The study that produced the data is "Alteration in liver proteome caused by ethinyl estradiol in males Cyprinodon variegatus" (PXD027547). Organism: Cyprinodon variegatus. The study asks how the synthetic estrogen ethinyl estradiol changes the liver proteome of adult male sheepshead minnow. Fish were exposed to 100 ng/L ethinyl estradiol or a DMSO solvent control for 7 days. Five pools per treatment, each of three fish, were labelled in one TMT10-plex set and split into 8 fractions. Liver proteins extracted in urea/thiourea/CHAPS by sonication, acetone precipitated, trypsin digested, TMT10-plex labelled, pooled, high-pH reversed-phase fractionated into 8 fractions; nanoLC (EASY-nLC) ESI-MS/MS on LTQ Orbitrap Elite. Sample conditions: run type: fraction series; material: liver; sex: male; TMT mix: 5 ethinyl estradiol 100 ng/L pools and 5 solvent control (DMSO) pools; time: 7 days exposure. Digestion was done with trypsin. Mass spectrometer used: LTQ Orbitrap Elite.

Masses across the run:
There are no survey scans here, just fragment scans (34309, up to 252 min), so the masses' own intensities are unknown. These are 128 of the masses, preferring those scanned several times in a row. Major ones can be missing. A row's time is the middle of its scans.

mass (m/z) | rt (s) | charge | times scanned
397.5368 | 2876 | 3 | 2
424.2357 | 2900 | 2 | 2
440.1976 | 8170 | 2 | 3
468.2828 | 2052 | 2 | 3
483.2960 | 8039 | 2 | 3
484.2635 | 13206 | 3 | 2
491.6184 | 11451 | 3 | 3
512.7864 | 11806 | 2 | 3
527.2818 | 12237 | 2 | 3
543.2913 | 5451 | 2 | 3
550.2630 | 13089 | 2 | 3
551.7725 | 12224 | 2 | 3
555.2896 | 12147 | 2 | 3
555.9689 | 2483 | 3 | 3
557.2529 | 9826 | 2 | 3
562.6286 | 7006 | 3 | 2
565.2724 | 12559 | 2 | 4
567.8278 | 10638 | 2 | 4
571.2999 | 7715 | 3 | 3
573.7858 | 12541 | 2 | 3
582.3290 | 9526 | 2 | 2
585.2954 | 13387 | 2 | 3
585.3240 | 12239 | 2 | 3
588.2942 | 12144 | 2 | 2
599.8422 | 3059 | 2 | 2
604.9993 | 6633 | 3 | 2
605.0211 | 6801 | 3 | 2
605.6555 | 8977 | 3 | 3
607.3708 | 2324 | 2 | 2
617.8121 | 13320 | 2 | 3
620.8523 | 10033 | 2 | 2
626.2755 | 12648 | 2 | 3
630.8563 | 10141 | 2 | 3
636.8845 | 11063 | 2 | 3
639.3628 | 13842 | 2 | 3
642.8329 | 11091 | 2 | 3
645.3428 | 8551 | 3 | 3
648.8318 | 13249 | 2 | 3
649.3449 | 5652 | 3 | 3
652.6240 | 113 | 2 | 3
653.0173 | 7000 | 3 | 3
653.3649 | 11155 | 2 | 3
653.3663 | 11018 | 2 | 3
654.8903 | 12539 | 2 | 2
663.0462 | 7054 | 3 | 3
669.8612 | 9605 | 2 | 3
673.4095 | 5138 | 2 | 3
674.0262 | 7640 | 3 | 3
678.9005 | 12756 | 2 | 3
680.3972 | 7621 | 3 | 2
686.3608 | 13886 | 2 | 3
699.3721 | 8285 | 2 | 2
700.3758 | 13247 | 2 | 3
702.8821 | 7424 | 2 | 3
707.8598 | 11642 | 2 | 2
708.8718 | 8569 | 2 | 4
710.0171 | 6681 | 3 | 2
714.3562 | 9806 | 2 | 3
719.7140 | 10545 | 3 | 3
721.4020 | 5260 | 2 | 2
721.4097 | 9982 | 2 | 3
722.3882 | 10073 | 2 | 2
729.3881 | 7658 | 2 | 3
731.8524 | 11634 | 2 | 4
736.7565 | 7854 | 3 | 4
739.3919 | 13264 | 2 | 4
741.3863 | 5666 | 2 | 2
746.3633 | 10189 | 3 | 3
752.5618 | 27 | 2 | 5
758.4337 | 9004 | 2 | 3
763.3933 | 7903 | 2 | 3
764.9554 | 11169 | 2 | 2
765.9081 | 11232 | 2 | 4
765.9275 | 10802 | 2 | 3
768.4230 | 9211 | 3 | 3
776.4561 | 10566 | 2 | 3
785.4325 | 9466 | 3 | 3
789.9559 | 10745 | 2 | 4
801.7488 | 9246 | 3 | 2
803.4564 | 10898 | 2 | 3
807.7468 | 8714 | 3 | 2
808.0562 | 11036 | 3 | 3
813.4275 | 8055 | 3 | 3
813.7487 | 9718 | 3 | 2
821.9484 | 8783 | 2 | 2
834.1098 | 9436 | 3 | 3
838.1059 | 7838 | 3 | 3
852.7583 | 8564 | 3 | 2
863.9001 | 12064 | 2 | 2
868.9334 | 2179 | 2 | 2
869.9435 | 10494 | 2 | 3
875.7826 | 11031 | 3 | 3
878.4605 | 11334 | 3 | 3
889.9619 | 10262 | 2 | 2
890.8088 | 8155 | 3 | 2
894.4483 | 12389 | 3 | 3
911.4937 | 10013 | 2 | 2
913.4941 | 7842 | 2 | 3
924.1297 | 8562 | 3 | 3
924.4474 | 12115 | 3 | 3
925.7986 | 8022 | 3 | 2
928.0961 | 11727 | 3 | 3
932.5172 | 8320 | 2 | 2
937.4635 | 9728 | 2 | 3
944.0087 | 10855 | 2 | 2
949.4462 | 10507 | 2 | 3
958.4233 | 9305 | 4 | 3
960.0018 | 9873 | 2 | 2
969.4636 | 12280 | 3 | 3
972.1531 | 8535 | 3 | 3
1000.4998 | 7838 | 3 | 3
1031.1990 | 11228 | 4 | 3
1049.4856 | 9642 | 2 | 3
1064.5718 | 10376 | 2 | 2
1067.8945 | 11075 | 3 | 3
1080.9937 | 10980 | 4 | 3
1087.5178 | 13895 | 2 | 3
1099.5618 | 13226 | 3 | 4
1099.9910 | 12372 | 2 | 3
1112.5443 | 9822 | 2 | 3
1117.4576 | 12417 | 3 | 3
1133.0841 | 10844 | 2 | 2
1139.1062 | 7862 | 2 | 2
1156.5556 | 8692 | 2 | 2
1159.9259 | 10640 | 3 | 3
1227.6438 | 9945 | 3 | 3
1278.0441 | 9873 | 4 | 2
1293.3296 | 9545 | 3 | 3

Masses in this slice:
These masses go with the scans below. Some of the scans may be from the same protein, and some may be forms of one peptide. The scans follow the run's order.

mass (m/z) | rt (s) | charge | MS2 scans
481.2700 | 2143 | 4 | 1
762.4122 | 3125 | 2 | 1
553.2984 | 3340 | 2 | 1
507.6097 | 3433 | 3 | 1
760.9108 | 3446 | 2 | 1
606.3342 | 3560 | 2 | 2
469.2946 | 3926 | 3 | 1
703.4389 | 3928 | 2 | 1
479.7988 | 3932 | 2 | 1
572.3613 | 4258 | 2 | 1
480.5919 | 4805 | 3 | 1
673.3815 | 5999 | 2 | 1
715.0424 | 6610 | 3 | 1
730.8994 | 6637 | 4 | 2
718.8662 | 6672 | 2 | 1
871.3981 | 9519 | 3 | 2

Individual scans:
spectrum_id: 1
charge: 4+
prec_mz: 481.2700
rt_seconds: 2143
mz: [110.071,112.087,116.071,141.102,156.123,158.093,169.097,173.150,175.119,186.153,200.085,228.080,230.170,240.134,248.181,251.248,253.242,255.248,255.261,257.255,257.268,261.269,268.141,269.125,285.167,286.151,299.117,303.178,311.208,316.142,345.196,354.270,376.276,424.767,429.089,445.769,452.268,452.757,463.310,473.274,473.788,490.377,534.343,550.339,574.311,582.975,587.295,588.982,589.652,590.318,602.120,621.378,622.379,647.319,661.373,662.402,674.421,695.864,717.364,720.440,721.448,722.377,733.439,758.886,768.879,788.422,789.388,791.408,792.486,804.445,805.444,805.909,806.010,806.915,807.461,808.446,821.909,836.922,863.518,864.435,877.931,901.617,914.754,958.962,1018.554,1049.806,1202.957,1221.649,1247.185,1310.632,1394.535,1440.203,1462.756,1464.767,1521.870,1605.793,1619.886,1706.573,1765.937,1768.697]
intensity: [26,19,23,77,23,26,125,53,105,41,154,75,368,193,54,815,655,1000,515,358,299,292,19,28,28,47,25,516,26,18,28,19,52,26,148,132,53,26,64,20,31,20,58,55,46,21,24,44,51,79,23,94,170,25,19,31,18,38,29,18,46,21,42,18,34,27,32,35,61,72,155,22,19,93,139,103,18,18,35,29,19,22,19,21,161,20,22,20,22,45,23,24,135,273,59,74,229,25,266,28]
Call: [TMT6plex]-SNK[TMT6plex]DDEK[TMT6plex]DQR
How sure: more likely than not
Next best: none found
From: peptidylprolyl isomerase (A0A3Q2DGP4), if the peptide is right
Fragment ions: y1 175.119 | y2 303.178 | y5++ 452.757 | b4++ 452.268 | b5 1018.554 | b8 1619.886 | y1-NH3 158.093 | y2-H2O 285.167 | y2-NH3 286.151 | imm. R-NH3 112.087 | whole tag 230.170

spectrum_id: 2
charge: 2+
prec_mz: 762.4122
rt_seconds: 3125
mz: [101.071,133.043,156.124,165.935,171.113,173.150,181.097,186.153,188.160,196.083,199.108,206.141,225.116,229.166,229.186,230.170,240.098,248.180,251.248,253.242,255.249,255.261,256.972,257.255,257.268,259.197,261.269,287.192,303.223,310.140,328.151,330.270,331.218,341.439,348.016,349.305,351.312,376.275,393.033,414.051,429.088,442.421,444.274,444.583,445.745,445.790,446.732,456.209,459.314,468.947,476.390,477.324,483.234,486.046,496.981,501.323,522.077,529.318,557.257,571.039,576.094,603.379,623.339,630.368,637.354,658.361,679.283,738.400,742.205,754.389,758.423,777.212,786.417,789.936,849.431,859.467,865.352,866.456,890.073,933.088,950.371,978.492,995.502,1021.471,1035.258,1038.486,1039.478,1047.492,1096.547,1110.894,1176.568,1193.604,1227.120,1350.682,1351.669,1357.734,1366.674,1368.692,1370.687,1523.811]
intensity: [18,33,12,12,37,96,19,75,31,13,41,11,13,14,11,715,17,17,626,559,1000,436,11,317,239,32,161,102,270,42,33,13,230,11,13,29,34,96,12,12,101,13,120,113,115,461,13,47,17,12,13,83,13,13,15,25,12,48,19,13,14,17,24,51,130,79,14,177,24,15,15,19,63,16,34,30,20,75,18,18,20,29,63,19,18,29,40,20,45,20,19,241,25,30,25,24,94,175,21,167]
Call: [TMT6plex]-TPTEQTC[Carbamidomethyl]TK[TMT6plex]
How sure: almost certain
Next best: none found
From: ethanolamine kinase (A0A3Q2GK70)
Fragment ions: y1 376.275 | y2 477.324 | y3 637.354 | y4 738.400 | y5 866.456 | y6 995.502 | y7 1096.547 | y8 1193.604 | b1 331.218 | b3 529.318 | b4 658.361 | b5 786.417 | b7 1047.492 | y2-H2O 459.314 | y5-NH3 849.431 | y8-NH3 1176.568 | a1 303.223 | a3 501.323 | a4 630.368 | a5 758.423 | precursor 1523.811 | int. PTE-H2O 310.140 | int. PTE 328.151 | int. PTEQ 456.209 | int. PTEQT 557.257 | imm. Q 101.071 | imm. C(cam) 133.043 | whole tag 230.170

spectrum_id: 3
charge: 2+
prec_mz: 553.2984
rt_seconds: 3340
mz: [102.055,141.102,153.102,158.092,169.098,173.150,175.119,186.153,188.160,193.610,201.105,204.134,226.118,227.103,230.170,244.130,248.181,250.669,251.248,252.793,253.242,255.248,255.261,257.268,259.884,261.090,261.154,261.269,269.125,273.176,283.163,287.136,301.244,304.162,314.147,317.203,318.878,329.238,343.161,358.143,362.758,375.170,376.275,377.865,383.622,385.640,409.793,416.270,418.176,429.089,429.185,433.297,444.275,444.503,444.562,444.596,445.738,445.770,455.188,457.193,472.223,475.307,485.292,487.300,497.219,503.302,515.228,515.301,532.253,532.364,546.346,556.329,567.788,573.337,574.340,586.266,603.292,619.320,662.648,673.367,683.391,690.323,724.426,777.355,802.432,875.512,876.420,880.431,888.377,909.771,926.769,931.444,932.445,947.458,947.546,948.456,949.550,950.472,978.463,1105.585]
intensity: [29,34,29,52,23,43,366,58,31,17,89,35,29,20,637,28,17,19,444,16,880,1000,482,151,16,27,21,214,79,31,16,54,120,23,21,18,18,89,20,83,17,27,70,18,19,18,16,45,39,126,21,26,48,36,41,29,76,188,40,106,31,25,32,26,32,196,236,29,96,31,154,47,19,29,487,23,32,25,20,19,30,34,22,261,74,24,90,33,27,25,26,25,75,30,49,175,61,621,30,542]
Call: [TMT6plex]-VSSAPMER
How sure: almost certain
Next best: none found
From: Propionyl-CoA carboxylase alpha chain, mitochondrial (A0A3Q2E016)
Fragment ions: y1 175.119 | y2 304.162 | y4 532.253 | y5 603.292 | y6 690.323 | y7 777.355 | b1 329.238 | b2 416.270 | b3 503.302 | b4 574.340 | b6 802.432 | y1-NH3 158.092 | y2-NH3 287.136 | y3-NH3 418.176 | y4-NH3 515.228 | y5-NH3 586.266 | b3-H2O 485.292 | b4-H2O 556.329 | a1 301.244 | a3 475.307 | a4 546.346 | precursor 1105.585 | int. SSAP 343.161 | int. PME 358.143 | imm. E 102.055 | whole tag 230.170

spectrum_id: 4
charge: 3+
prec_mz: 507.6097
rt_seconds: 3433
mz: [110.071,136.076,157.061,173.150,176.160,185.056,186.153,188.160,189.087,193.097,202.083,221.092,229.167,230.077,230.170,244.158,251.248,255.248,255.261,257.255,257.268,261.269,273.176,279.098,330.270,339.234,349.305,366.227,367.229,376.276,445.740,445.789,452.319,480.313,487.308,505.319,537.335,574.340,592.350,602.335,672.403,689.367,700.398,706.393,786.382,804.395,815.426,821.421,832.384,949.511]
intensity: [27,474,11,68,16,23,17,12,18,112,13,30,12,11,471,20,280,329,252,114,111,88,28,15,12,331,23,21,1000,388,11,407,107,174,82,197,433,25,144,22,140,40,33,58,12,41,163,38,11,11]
Call: [TMT6plex]-HIGYDNSEK[TMT6plex]
How sure: almost certain
Next best: none found
From: S-adenosylmethionine synthase (A0A3Q2E5V5)
Fragment ions: y1 376.276 | y2 505.319 | y3 592.350 | y4 706.393 | y5 821.421 | b1 367.229 | b2 480.313 | b3 537.335 | b4 700.398 | b5 815.426 | y2-H2O 487.308 | y2-H2O++ 244.158 | y3-H2O 574.340 | y4-NH3 689.367 | y5-NH3 804.395 | a1 339.234 | a2 452.319 | a4 672.403 | int. GY-CO 193.097 | int. NS 202.083 | int. GY 221.092 | int. DN 230.077 | int. YD 279.098 | imm. H 110.071 | imm. Y 136.076 | whole tag 230.170

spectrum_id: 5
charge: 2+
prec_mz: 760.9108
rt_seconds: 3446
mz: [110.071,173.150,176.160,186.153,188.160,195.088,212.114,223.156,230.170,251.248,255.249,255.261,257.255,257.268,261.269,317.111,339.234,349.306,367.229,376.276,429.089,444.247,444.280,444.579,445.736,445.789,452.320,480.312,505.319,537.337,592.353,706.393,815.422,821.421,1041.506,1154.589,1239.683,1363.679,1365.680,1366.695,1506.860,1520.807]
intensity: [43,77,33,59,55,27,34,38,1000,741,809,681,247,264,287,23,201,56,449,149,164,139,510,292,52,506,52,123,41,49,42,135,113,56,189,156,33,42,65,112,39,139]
The same neutral mass as scan 4, in a different charge state and at about the same time. Shared peaks include that scan's b2, b3, b5, y1, y2, y3, y4 and y5.
Call: [TMT6plex]-HIGYDNSEK[TMT6plex]
How sure: almost certain
Next best: none found
From: S-adenosylmethionine synthase (A0A3Q2E5V5)
Fragment ions: y1 376.276 | y2 505.319 | y3 592.353 | y4 706.393 | y5 821.421 | y7 1041.506 | y8 1154.589 | b1 367.229 | b2 480.312 | b3 537.337 | b5 815.422 | a1 339.234 | a2 452.320 | precursor 1520.807 | int. DNS 317.111 | imm. H 110.071 | whole tag 230.170

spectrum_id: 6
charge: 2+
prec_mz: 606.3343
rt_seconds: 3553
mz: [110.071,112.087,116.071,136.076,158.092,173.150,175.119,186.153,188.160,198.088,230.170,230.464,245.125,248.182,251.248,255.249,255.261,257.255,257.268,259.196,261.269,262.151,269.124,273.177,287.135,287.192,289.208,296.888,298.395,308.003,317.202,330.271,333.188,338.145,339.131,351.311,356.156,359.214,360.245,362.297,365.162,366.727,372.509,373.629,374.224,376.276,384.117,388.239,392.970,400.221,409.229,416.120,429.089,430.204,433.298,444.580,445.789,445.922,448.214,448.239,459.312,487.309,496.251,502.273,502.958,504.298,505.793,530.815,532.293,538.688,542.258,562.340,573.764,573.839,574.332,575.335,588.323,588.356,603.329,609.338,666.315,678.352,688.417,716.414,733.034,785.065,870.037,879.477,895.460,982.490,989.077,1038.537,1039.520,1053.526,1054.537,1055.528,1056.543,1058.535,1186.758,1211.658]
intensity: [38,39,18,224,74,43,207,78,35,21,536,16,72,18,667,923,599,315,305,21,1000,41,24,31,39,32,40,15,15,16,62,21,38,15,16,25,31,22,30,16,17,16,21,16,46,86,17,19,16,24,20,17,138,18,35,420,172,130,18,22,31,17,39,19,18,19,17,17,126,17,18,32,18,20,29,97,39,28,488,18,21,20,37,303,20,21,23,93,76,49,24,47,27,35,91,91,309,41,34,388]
Call: [TMT6plex]-SAGSAIYASR
How sure: almost certain
Next best: none found
From: GDP-mannose pyrophosphorylase Aa (A0A3Q2FJ86)
Fragment ions: y1 175.119 | y2 262.151 | y3 333.188 | y4 496.251 | y5 609.338 | y9 895.460 | y9++ 448.239 | b1 317.202 | b2 388.239 | b4 532.293 | b5 603.329 | b6 716.414 | b7 879.477 | y1-NH3 158.092 | y2-NH3 245.125 | a1 289.208 | a2 360.245 | a4 504.298 | a5 575.335 | a6 688.417 | precursor 1211.658 | imm. R-NH3 112.087 | imm. Y 136.076 | whole tag 230.170

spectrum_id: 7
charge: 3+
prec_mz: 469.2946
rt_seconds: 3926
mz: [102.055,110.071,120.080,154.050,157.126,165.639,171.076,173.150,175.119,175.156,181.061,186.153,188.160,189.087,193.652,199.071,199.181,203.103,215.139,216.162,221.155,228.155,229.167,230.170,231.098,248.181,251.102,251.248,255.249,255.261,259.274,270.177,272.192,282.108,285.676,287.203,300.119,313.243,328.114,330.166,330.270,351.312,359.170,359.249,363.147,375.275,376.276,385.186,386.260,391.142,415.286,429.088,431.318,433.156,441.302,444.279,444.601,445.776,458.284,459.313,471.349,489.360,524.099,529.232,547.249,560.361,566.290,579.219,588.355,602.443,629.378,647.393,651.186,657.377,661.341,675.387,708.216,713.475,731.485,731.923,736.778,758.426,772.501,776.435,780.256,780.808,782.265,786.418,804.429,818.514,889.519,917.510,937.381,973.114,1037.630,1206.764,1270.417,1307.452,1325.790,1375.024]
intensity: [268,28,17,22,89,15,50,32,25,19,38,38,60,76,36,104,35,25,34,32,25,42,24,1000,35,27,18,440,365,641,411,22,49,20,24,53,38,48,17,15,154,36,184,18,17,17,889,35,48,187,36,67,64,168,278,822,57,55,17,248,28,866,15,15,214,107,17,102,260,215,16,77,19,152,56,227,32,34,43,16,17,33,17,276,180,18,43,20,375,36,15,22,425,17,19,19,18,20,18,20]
Call: K[TMT6plex]TESELLK[TMT6plex]
How sure: highly likely
Next best: none found
From: S-adenosylmethionine synthase (A0A3Q2E5V5)
Fragment ions: y1 376.276 | y2 489.360 | y3 602.443 | y4 731.485 | y5 818.514 | b2 459.313 | b3 588.355 | b4 675.387 | b5 804.429 | b6 917.510 | y1-NH3 359.249 | y2-H2O 471.349 | y4-H2O 713.475 | b2-H2O 441.302 | b2-H2O++ 221.155 | b3-H2O++ 285.676 | b4-H2O 657.377 | b5-H2O 786.418 | a1 330.270 | a2 431.318 | a3 560.361 | a4 647.393 | a5 776.435 | a6 889.519 | int. SEL 330.166 | imm. E 102.055 | whole tag 230.170

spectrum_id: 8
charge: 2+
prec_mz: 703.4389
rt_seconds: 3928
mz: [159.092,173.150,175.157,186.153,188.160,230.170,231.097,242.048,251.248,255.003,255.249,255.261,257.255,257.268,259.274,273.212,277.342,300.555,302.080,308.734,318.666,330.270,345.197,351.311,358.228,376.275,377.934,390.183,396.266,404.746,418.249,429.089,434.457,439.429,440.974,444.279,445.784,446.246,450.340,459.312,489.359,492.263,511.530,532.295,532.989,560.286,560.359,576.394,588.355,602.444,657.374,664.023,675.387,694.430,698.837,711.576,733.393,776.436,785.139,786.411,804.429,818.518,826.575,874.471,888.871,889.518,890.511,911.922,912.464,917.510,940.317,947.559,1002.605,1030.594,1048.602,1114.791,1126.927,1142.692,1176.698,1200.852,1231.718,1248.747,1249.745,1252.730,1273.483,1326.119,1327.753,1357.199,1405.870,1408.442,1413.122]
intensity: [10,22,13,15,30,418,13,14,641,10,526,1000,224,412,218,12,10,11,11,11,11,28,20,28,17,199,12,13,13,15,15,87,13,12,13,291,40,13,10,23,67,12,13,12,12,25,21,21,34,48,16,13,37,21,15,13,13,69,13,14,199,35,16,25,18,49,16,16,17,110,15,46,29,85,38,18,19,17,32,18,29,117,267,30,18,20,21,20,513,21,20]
Same neutral mass as scan 7, at another charge and at about the same time. Recurring here: that scan's b3, b4, b5, b6, y1, y2, y3 and y5.
Call: K[TMT6plex]TESELLK[TMT6plex]
How sure: highly likely
Next best: none found
From: S-adenosylmethionine synthase (A0A3Q2E5V5)
Fragment ions: y1 376.275 | y2 489.359 | y3 602.444 | y5 818.518 | y6 947.559 | y7 1048.602 | b2 459.312 | b3 588.355 | b4 675.387 | b5 804.429 | b6 917.510 | b7 1030.594 | b4-H2O 657.374 | b5-H2O 786.411 | a1 330.270 | a3 560.359 | a5 776.436 | a6 889.518 | a7 1002.605 | precursor-H2O++ 694.430 | precursor 1405.870 | whole tag 230.170

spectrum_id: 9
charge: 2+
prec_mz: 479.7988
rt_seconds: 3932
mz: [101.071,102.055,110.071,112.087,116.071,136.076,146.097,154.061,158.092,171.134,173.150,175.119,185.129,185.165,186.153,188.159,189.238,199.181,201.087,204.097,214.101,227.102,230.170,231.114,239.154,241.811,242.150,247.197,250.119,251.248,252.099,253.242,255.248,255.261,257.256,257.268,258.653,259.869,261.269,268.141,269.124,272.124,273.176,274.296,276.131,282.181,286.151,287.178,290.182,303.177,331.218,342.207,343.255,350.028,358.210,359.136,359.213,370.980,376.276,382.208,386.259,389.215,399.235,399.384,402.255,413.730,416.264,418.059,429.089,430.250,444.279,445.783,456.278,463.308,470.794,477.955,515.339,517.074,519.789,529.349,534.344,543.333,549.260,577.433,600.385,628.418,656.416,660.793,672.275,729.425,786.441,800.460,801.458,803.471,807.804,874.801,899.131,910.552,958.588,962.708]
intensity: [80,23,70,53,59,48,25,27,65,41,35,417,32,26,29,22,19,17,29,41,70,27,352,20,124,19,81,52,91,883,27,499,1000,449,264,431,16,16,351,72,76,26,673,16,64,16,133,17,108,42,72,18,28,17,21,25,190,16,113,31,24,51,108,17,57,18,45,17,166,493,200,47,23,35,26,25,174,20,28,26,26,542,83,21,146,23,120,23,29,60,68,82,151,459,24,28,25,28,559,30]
Call: [TMT6plex]-EALLAGR
How sure: about even
Next best: none found
From: Proton myo-inositol cotransporter (A0A3Q2DLD6), if the peptide is right
Fragment ions: y1 175.119 | y3 303.177 | y4 416.264 | y5 529.349 | y6 600.385 | b1 359.213 | b2 430.250 | b3 543.333 | b4 656.416 | y1-NH3 158.092 | y3-NH3 286.151 | y4-NH3 399.235 | a1 331.218 | a2 402.255 | a3 515.339 | precursor-H2O++ 470.794 | precursor 958.588 | int. LAG 242.150 | imm. E 102.055 | imm. R-NH3 112.087 | whole tag 230.170

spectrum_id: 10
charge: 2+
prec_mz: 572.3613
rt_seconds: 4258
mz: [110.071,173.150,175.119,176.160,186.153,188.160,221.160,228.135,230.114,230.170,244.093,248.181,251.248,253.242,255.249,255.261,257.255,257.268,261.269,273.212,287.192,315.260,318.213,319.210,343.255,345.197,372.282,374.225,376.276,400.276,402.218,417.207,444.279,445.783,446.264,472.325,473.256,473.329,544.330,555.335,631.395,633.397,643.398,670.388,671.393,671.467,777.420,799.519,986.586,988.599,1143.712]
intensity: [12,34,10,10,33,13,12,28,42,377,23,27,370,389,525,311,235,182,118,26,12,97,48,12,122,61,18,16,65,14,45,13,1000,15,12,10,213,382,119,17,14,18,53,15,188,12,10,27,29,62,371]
Call: [TMT6plex]-DGAVVPK[TMT6plex]
How sure: highly likely
Next best: none found
From: S-adenosylmethionine synthase (A0A3Q2E5V5)
Fragment ions: y1 376.276 | y2 473.329 | y4 671.467 | y6 799.519 | b1 345.197 | b2 402.218 | b3 473.256 | b5 671.393 | a2 374.225 | a5 643.398 | precursor 1143.712 | whole tag 230.170

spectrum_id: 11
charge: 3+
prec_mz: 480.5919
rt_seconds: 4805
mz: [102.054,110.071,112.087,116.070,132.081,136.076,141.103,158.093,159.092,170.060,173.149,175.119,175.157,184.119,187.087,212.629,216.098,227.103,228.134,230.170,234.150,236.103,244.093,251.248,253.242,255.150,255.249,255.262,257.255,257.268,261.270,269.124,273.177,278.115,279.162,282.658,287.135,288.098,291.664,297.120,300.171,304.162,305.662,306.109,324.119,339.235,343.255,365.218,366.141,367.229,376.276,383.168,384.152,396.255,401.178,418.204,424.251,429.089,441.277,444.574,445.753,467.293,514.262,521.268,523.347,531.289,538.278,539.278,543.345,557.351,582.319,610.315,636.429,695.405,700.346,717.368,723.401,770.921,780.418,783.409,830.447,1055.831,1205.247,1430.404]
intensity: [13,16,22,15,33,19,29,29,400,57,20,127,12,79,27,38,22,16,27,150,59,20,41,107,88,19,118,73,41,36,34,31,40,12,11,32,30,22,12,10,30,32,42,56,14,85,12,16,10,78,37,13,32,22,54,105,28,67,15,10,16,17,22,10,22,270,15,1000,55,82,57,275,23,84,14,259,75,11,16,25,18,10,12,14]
Call: [TMT6plex]-HGDALWLNER
How sure: almost certain
Next best: none found
From: Propionyl-CoA carboxylase alpha chain, mitochondrial (A0A3Q2E016)
Fragment ions: y1 175.119 | y2 304.162 | y3 418.204 | y4 531.289 | y5 717.368 | y6 830.447 | b1 367.229 | b1++ 184.119 | b2 424.251 | b2++ 212.629 | b3 539.278 | b4 610.315 | b4++ 305.662 | b5 723.401 | y1-NH3 158.093 | y2-NH3 287.135 | y3-NH3 401.178 | y4-NH3 514.262 | y5-NH3 700.346 | b3-H2O 521.268 | a1 339.235 | a2 396.255 | a4 582.319 | a5 695.405 | int. NE-CO 216.098 | int. LN 228.134 | int. NE 244.093 | int. LW 300.171 | imm. E 102.054 | imm. H 110.071 | imm. R-NH3 112.087 | imm. W 159.092 | whole tag 230.170

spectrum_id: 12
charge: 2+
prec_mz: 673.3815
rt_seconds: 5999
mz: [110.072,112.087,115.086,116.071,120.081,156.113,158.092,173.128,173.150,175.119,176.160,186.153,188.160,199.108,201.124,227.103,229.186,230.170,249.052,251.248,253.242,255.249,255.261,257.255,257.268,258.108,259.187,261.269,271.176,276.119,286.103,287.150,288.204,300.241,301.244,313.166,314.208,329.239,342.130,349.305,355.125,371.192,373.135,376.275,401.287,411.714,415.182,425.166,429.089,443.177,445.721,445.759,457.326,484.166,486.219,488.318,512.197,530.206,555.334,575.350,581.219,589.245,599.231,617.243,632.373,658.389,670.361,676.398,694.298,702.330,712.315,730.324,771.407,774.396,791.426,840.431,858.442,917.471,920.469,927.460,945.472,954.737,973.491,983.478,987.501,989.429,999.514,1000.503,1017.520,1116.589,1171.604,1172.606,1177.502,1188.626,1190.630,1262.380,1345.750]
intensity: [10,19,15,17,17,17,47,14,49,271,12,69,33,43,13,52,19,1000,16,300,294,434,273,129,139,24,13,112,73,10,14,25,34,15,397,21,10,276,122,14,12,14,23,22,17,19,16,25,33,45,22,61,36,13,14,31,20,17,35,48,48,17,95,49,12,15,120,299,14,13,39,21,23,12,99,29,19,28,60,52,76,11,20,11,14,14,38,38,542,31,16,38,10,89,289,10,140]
Call: [TMT6plex]-VPEDTSSILR
How sure: almost certain
Next best: none found
From: Propionyl-CoA carboxylase alpha chain, mitochondrial (A0A3Q2E016)
Fragment ions: y1 175.119 | y2 288.204 | y3 401.287 | y4 488.318 | y5 575.350 | y6 676.398 | y7 791.426 | y8 920.469 | y9 1017.520 | b1 329.239 | b3 555.334 | b4 670.361 | b5 771.407 | b6 858.442 | b7 945.472 | y1-NH3 158.092 | y2-NH3 271.176 | y6-H2O 658.389 | y7-NH3 774.396 | y9-H2O 999.514 | y9-NH3 1000.503 | b6-H2O 840.431 | b7-H2O 927.460 | a1 301.244 | precursor 1345.750 | int. TSS-H2O 258.108 | int. TSS 276.119 | int. SIL 314.208 | int. PED 342.130 | int. PEDT 443.177 | int. PEDTS 530.206 | int. PEDTSS 617.243 | imm. R-NH3 112.087 | whole tag 230.170

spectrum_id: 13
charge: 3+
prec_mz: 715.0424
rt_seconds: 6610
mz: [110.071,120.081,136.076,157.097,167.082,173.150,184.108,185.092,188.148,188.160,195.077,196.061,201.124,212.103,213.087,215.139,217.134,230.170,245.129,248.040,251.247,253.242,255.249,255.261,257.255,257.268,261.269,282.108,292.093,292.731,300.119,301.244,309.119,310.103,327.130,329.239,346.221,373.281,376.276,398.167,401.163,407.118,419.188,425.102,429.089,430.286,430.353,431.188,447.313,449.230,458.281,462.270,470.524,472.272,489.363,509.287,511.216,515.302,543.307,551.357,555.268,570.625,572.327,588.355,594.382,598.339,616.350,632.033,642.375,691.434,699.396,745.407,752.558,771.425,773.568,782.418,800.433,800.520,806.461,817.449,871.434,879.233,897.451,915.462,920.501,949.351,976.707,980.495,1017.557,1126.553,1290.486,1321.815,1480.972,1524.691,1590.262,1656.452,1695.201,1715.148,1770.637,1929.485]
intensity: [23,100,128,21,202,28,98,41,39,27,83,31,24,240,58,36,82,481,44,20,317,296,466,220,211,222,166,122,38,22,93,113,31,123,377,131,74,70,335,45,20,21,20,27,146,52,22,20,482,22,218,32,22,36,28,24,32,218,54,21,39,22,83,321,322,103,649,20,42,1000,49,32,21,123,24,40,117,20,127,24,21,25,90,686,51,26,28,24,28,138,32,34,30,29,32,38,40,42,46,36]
Call: [TMT6plex]-VEGTPSDPNPNDPFAK[TMT6plex]
How sure: almost certain
Next best: none found
From: GDP-mannose pyrophosphorylase Aa (A0A3Q2FJ86)
Fragment ions: y1 376.276 | y2 447.313 | y3 594.382 | y4 691.434 | y4++ 346.221 | y5 806.461 | y6 920.501 | y7 1017.557 | y7++ 509.287 | b1 329.239 | b2 458.281 | b3 515.302 | b4 616.350 | b6 800.433 | b7 915.462 | b9 1126.553 | b4-H2O 598.339 | b6-H2O 782.418 | b7-H2O 897.451 | a1 301.244 | a2 430.286 | a4 588.355 | int. PS-CO 157.097 | int. PS-H2O 167.082 | int. PN-CO 184.108 | int. PS 185.092 | int. PN 212.103 | int. DP 213.087 | int. PF-CO 217.134 | int. PF 245.129 | int. PSD-H2O 282.108 | int. PSD 300.119 | int. DPN 327.130 | int. TPSD 401.163 | int. PSDPN 511.216 | imm. F 120.081 | whole tag 230.170

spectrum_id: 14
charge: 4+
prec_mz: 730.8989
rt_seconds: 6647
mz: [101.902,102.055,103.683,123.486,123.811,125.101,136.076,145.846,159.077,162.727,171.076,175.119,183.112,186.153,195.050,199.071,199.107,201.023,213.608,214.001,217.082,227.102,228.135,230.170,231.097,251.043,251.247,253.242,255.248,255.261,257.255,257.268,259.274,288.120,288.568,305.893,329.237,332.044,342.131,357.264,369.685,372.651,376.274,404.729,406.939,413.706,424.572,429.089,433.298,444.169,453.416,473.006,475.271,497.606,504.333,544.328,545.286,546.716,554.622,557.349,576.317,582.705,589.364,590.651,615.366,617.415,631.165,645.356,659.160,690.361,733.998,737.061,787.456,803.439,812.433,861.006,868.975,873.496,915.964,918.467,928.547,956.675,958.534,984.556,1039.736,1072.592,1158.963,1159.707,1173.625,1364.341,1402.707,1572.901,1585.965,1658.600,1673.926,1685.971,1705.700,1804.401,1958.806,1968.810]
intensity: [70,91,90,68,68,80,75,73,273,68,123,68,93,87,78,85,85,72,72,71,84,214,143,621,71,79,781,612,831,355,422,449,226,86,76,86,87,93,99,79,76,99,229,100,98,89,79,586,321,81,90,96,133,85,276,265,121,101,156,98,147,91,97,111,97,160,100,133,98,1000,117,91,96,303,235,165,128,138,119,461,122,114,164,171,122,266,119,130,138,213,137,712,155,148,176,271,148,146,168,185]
Call: no peptide assigned

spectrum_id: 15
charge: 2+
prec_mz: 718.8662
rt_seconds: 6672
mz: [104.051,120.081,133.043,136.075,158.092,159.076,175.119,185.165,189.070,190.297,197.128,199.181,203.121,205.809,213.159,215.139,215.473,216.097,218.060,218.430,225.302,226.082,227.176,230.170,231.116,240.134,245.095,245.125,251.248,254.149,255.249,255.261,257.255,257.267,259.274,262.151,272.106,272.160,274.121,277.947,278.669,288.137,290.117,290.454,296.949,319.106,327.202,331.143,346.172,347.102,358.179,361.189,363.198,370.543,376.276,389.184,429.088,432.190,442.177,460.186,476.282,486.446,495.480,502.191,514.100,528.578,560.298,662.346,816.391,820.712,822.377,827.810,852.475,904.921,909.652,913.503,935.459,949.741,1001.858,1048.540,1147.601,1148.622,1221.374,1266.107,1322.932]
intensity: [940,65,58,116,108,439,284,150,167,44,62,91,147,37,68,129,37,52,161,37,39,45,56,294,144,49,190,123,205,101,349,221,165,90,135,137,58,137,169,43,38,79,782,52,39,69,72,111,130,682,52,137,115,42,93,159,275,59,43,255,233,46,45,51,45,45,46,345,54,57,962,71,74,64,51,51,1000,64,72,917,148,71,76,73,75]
Call: TGMVLLC[Carbamidomethyl]GEITSR
How sure: almost certain
Next best: none found
From: S-adenosylmethionine synthase (A0A3Q2E5V5)
Fragment ions: y1 175.119 | y2 262.151 | y3 363.198 | y4 476.282 | y6 662.346 | y7 822.377 | y8 935.459 | y9 1048.540 | b2 159.076 | b3 290.117 | b4 389.184 | y1-NH3 158.092 | y2-NH3 245.125 | y3-NH3 346.172 | b3-H2O 272.106 | a4 361.189 | int. VL-CO 185.165 | int. GM 189.070 | int. IT-H2O 197.128 | int. LL-CO 199.181 | int. MV-CO 203.121 | int. VL 213.159 | int. IT 215.139 | int. C[Carbamidomethyl]G 218.060 | int. LL 227.176 | int. MV 231.116 | int. LC[Carbamidomethyl] 274.121 | int. GMV 288.137 | int. LC[Carbamidomethyl]G 331.143 | int. C[Carbamidomethyl]GE 347.102 | int. LC[Carbamidomethyl]GE 460.186 | imm. M 104.051 | imm. C(cam) 133.043

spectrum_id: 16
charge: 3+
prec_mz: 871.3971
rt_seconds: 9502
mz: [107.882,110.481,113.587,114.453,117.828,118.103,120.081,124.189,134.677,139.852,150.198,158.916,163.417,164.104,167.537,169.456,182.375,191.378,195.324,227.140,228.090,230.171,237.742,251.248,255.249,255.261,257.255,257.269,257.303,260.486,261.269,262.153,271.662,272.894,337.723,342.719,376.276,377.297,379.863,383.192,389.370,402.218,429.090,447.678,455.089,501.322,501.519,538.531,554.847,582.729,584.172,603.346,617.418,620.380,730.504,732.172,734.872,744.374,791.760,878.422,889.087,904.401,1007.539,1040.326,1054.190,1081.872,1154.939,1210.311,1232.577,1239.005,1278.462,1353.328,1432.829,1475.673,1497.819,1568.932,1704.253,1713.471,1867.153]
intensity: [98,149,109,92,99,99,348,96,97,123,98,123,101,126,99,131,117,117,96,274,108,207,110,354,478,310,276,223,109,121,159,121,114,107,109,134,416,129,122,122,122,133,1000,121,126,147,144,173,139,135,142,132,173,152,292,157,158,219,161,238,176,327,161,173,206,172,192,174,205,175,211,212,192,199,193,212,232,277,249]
Call: [TMT6plex]-GDLNDC[Carbamidomethyl]FIPC[Carbamidomethyl]TPN[Deamidated]GC[Carbamidomethyl]MELIR
How sure: about even
Next best: none found
From: methenyltetrahydrofolate cyclohydrolase (A0A3Q2DN64), if the peptide is right
Fragment ions: y7 878.422 | b2 402.218 | b5 744.374 | b6 904.401 | imm. F 120.081 | whole tag 230.171

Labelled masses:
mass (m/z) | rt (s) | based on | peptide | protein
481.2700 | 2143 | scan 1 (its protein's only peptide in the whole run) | [TMT6plex]-SNK[TMT6plex]DDEK[TMT6plex]DQR (uncertain) | peptidylprolyl isomerase (A0A3Q2DGP4), if the peptide is right (rests on one peptide)
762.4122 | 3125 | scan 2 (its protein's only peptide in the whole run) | [TMT6plex]-TPTEQTC[Carbamidomethyl]TK[TMT6plex] | ethanolamine kinase (A0A3Q2GK70) (rests on one peptide)
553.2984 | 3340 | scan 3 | [TMT6plex]-VSSAPMER | Propionyl-CoA carboxylase alpha chain, mitochondrial (A0A3Q2E016)
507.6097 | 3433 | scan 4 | [TMT6plex]-HIGYDNSEK[TMT6plex] | S-adenosylmethionine synthase (A0A3Q2E5V5)
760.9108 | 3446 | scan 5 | [TMT6plex]-HIGYDNSEK[TMT6plex] | S-adenosylmethionine synthase (A0A3Q2E5V5)
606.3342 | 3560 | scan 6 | [TMT6plex]-SAGSAIYASR | GDP-mannose pyrophosphorylase Aa (A0A3Q2FJ86)
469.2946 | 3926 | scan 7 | K[TMT6plex]TESELLK[TMT6plex] | S-adenosylmethionine synthase (A0A3Q2E5V5)
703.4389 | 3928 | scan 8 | K[TMT6plex]TESELLK[TMT6plex] | S-adenosylmethionine synthase (A0A3Q2E5V5)
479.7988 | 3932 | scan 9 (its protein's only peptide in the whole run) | [TMT6plex]-EALLAGR (only a guess) | Proton myo-inositol cotransporter (A0A3Q2DLD6), if the peptide is right (rests on one peptide)
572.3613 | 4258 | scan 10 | [TMT6plex]-DGAVVPK[TMT6plex] | S-adenosylmethionine synthase (A0A3Q2E5V5)
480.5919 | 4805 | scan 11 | [TMT6plex]-HGDALWLNER | Propionyl-CoA carboxylase alpha chain, mitochondrial (A0A3Q2E016)
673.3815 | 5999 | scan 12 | [TMT6plex]-VPEDTSSILR | Propionyl-CoA carboxylase alpha chain, mitochondrial (A0A3Q2E016)
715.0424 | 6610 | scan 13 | [TMT6plex]-VEGTPSDPNPNDPFAK[TMT6plex] | GDP-mannose pyrophosphorylase Aa (A0A3Q2FJ86)
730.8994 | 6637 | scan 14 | unassigned | -
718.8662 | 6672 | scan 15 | TGMVLLC[Carbamidomethyl]GEITSR | S-adenosylmethionine synthase (A0A3Q2E5V5)
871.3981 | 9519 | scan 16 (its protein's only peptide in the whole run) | [TMT6plex]-GDLNDC[Carbamidomethyl]FIPC[Carbamidomethyl]TPN[Deamidated]GC[Carbamidomethyl]MELIR (only a guess) | methenyltetrahydrofolate cyclohydrolase (A0A3Q2DN64), if the peptide is right (rests on one peptide)

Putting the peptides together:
- Scans 3, 11 and 12: 3 peptides of Propionyl-CoA carboxylase alpha chain, mitochondrial (A0A3Q2E016). These scans cover residues 175-184, 445-452 and 550-559 of its 624 residues.
- Scans 4, 5, 7, 8, 10 and 15: 4 peptides of S-adenosylmethionine synthase (A0A3Q2E5V5). These scans cover residues 54-66, 81-89, 184-190 and 332-339 of its 387 residues.
- Scans 6 and 13: 2 peptides of GDP-mannose pyrophosphorylase Aa (A0A3Q2FJ86). These scans cover residues 252-261 and 355-370 of its 422 residues.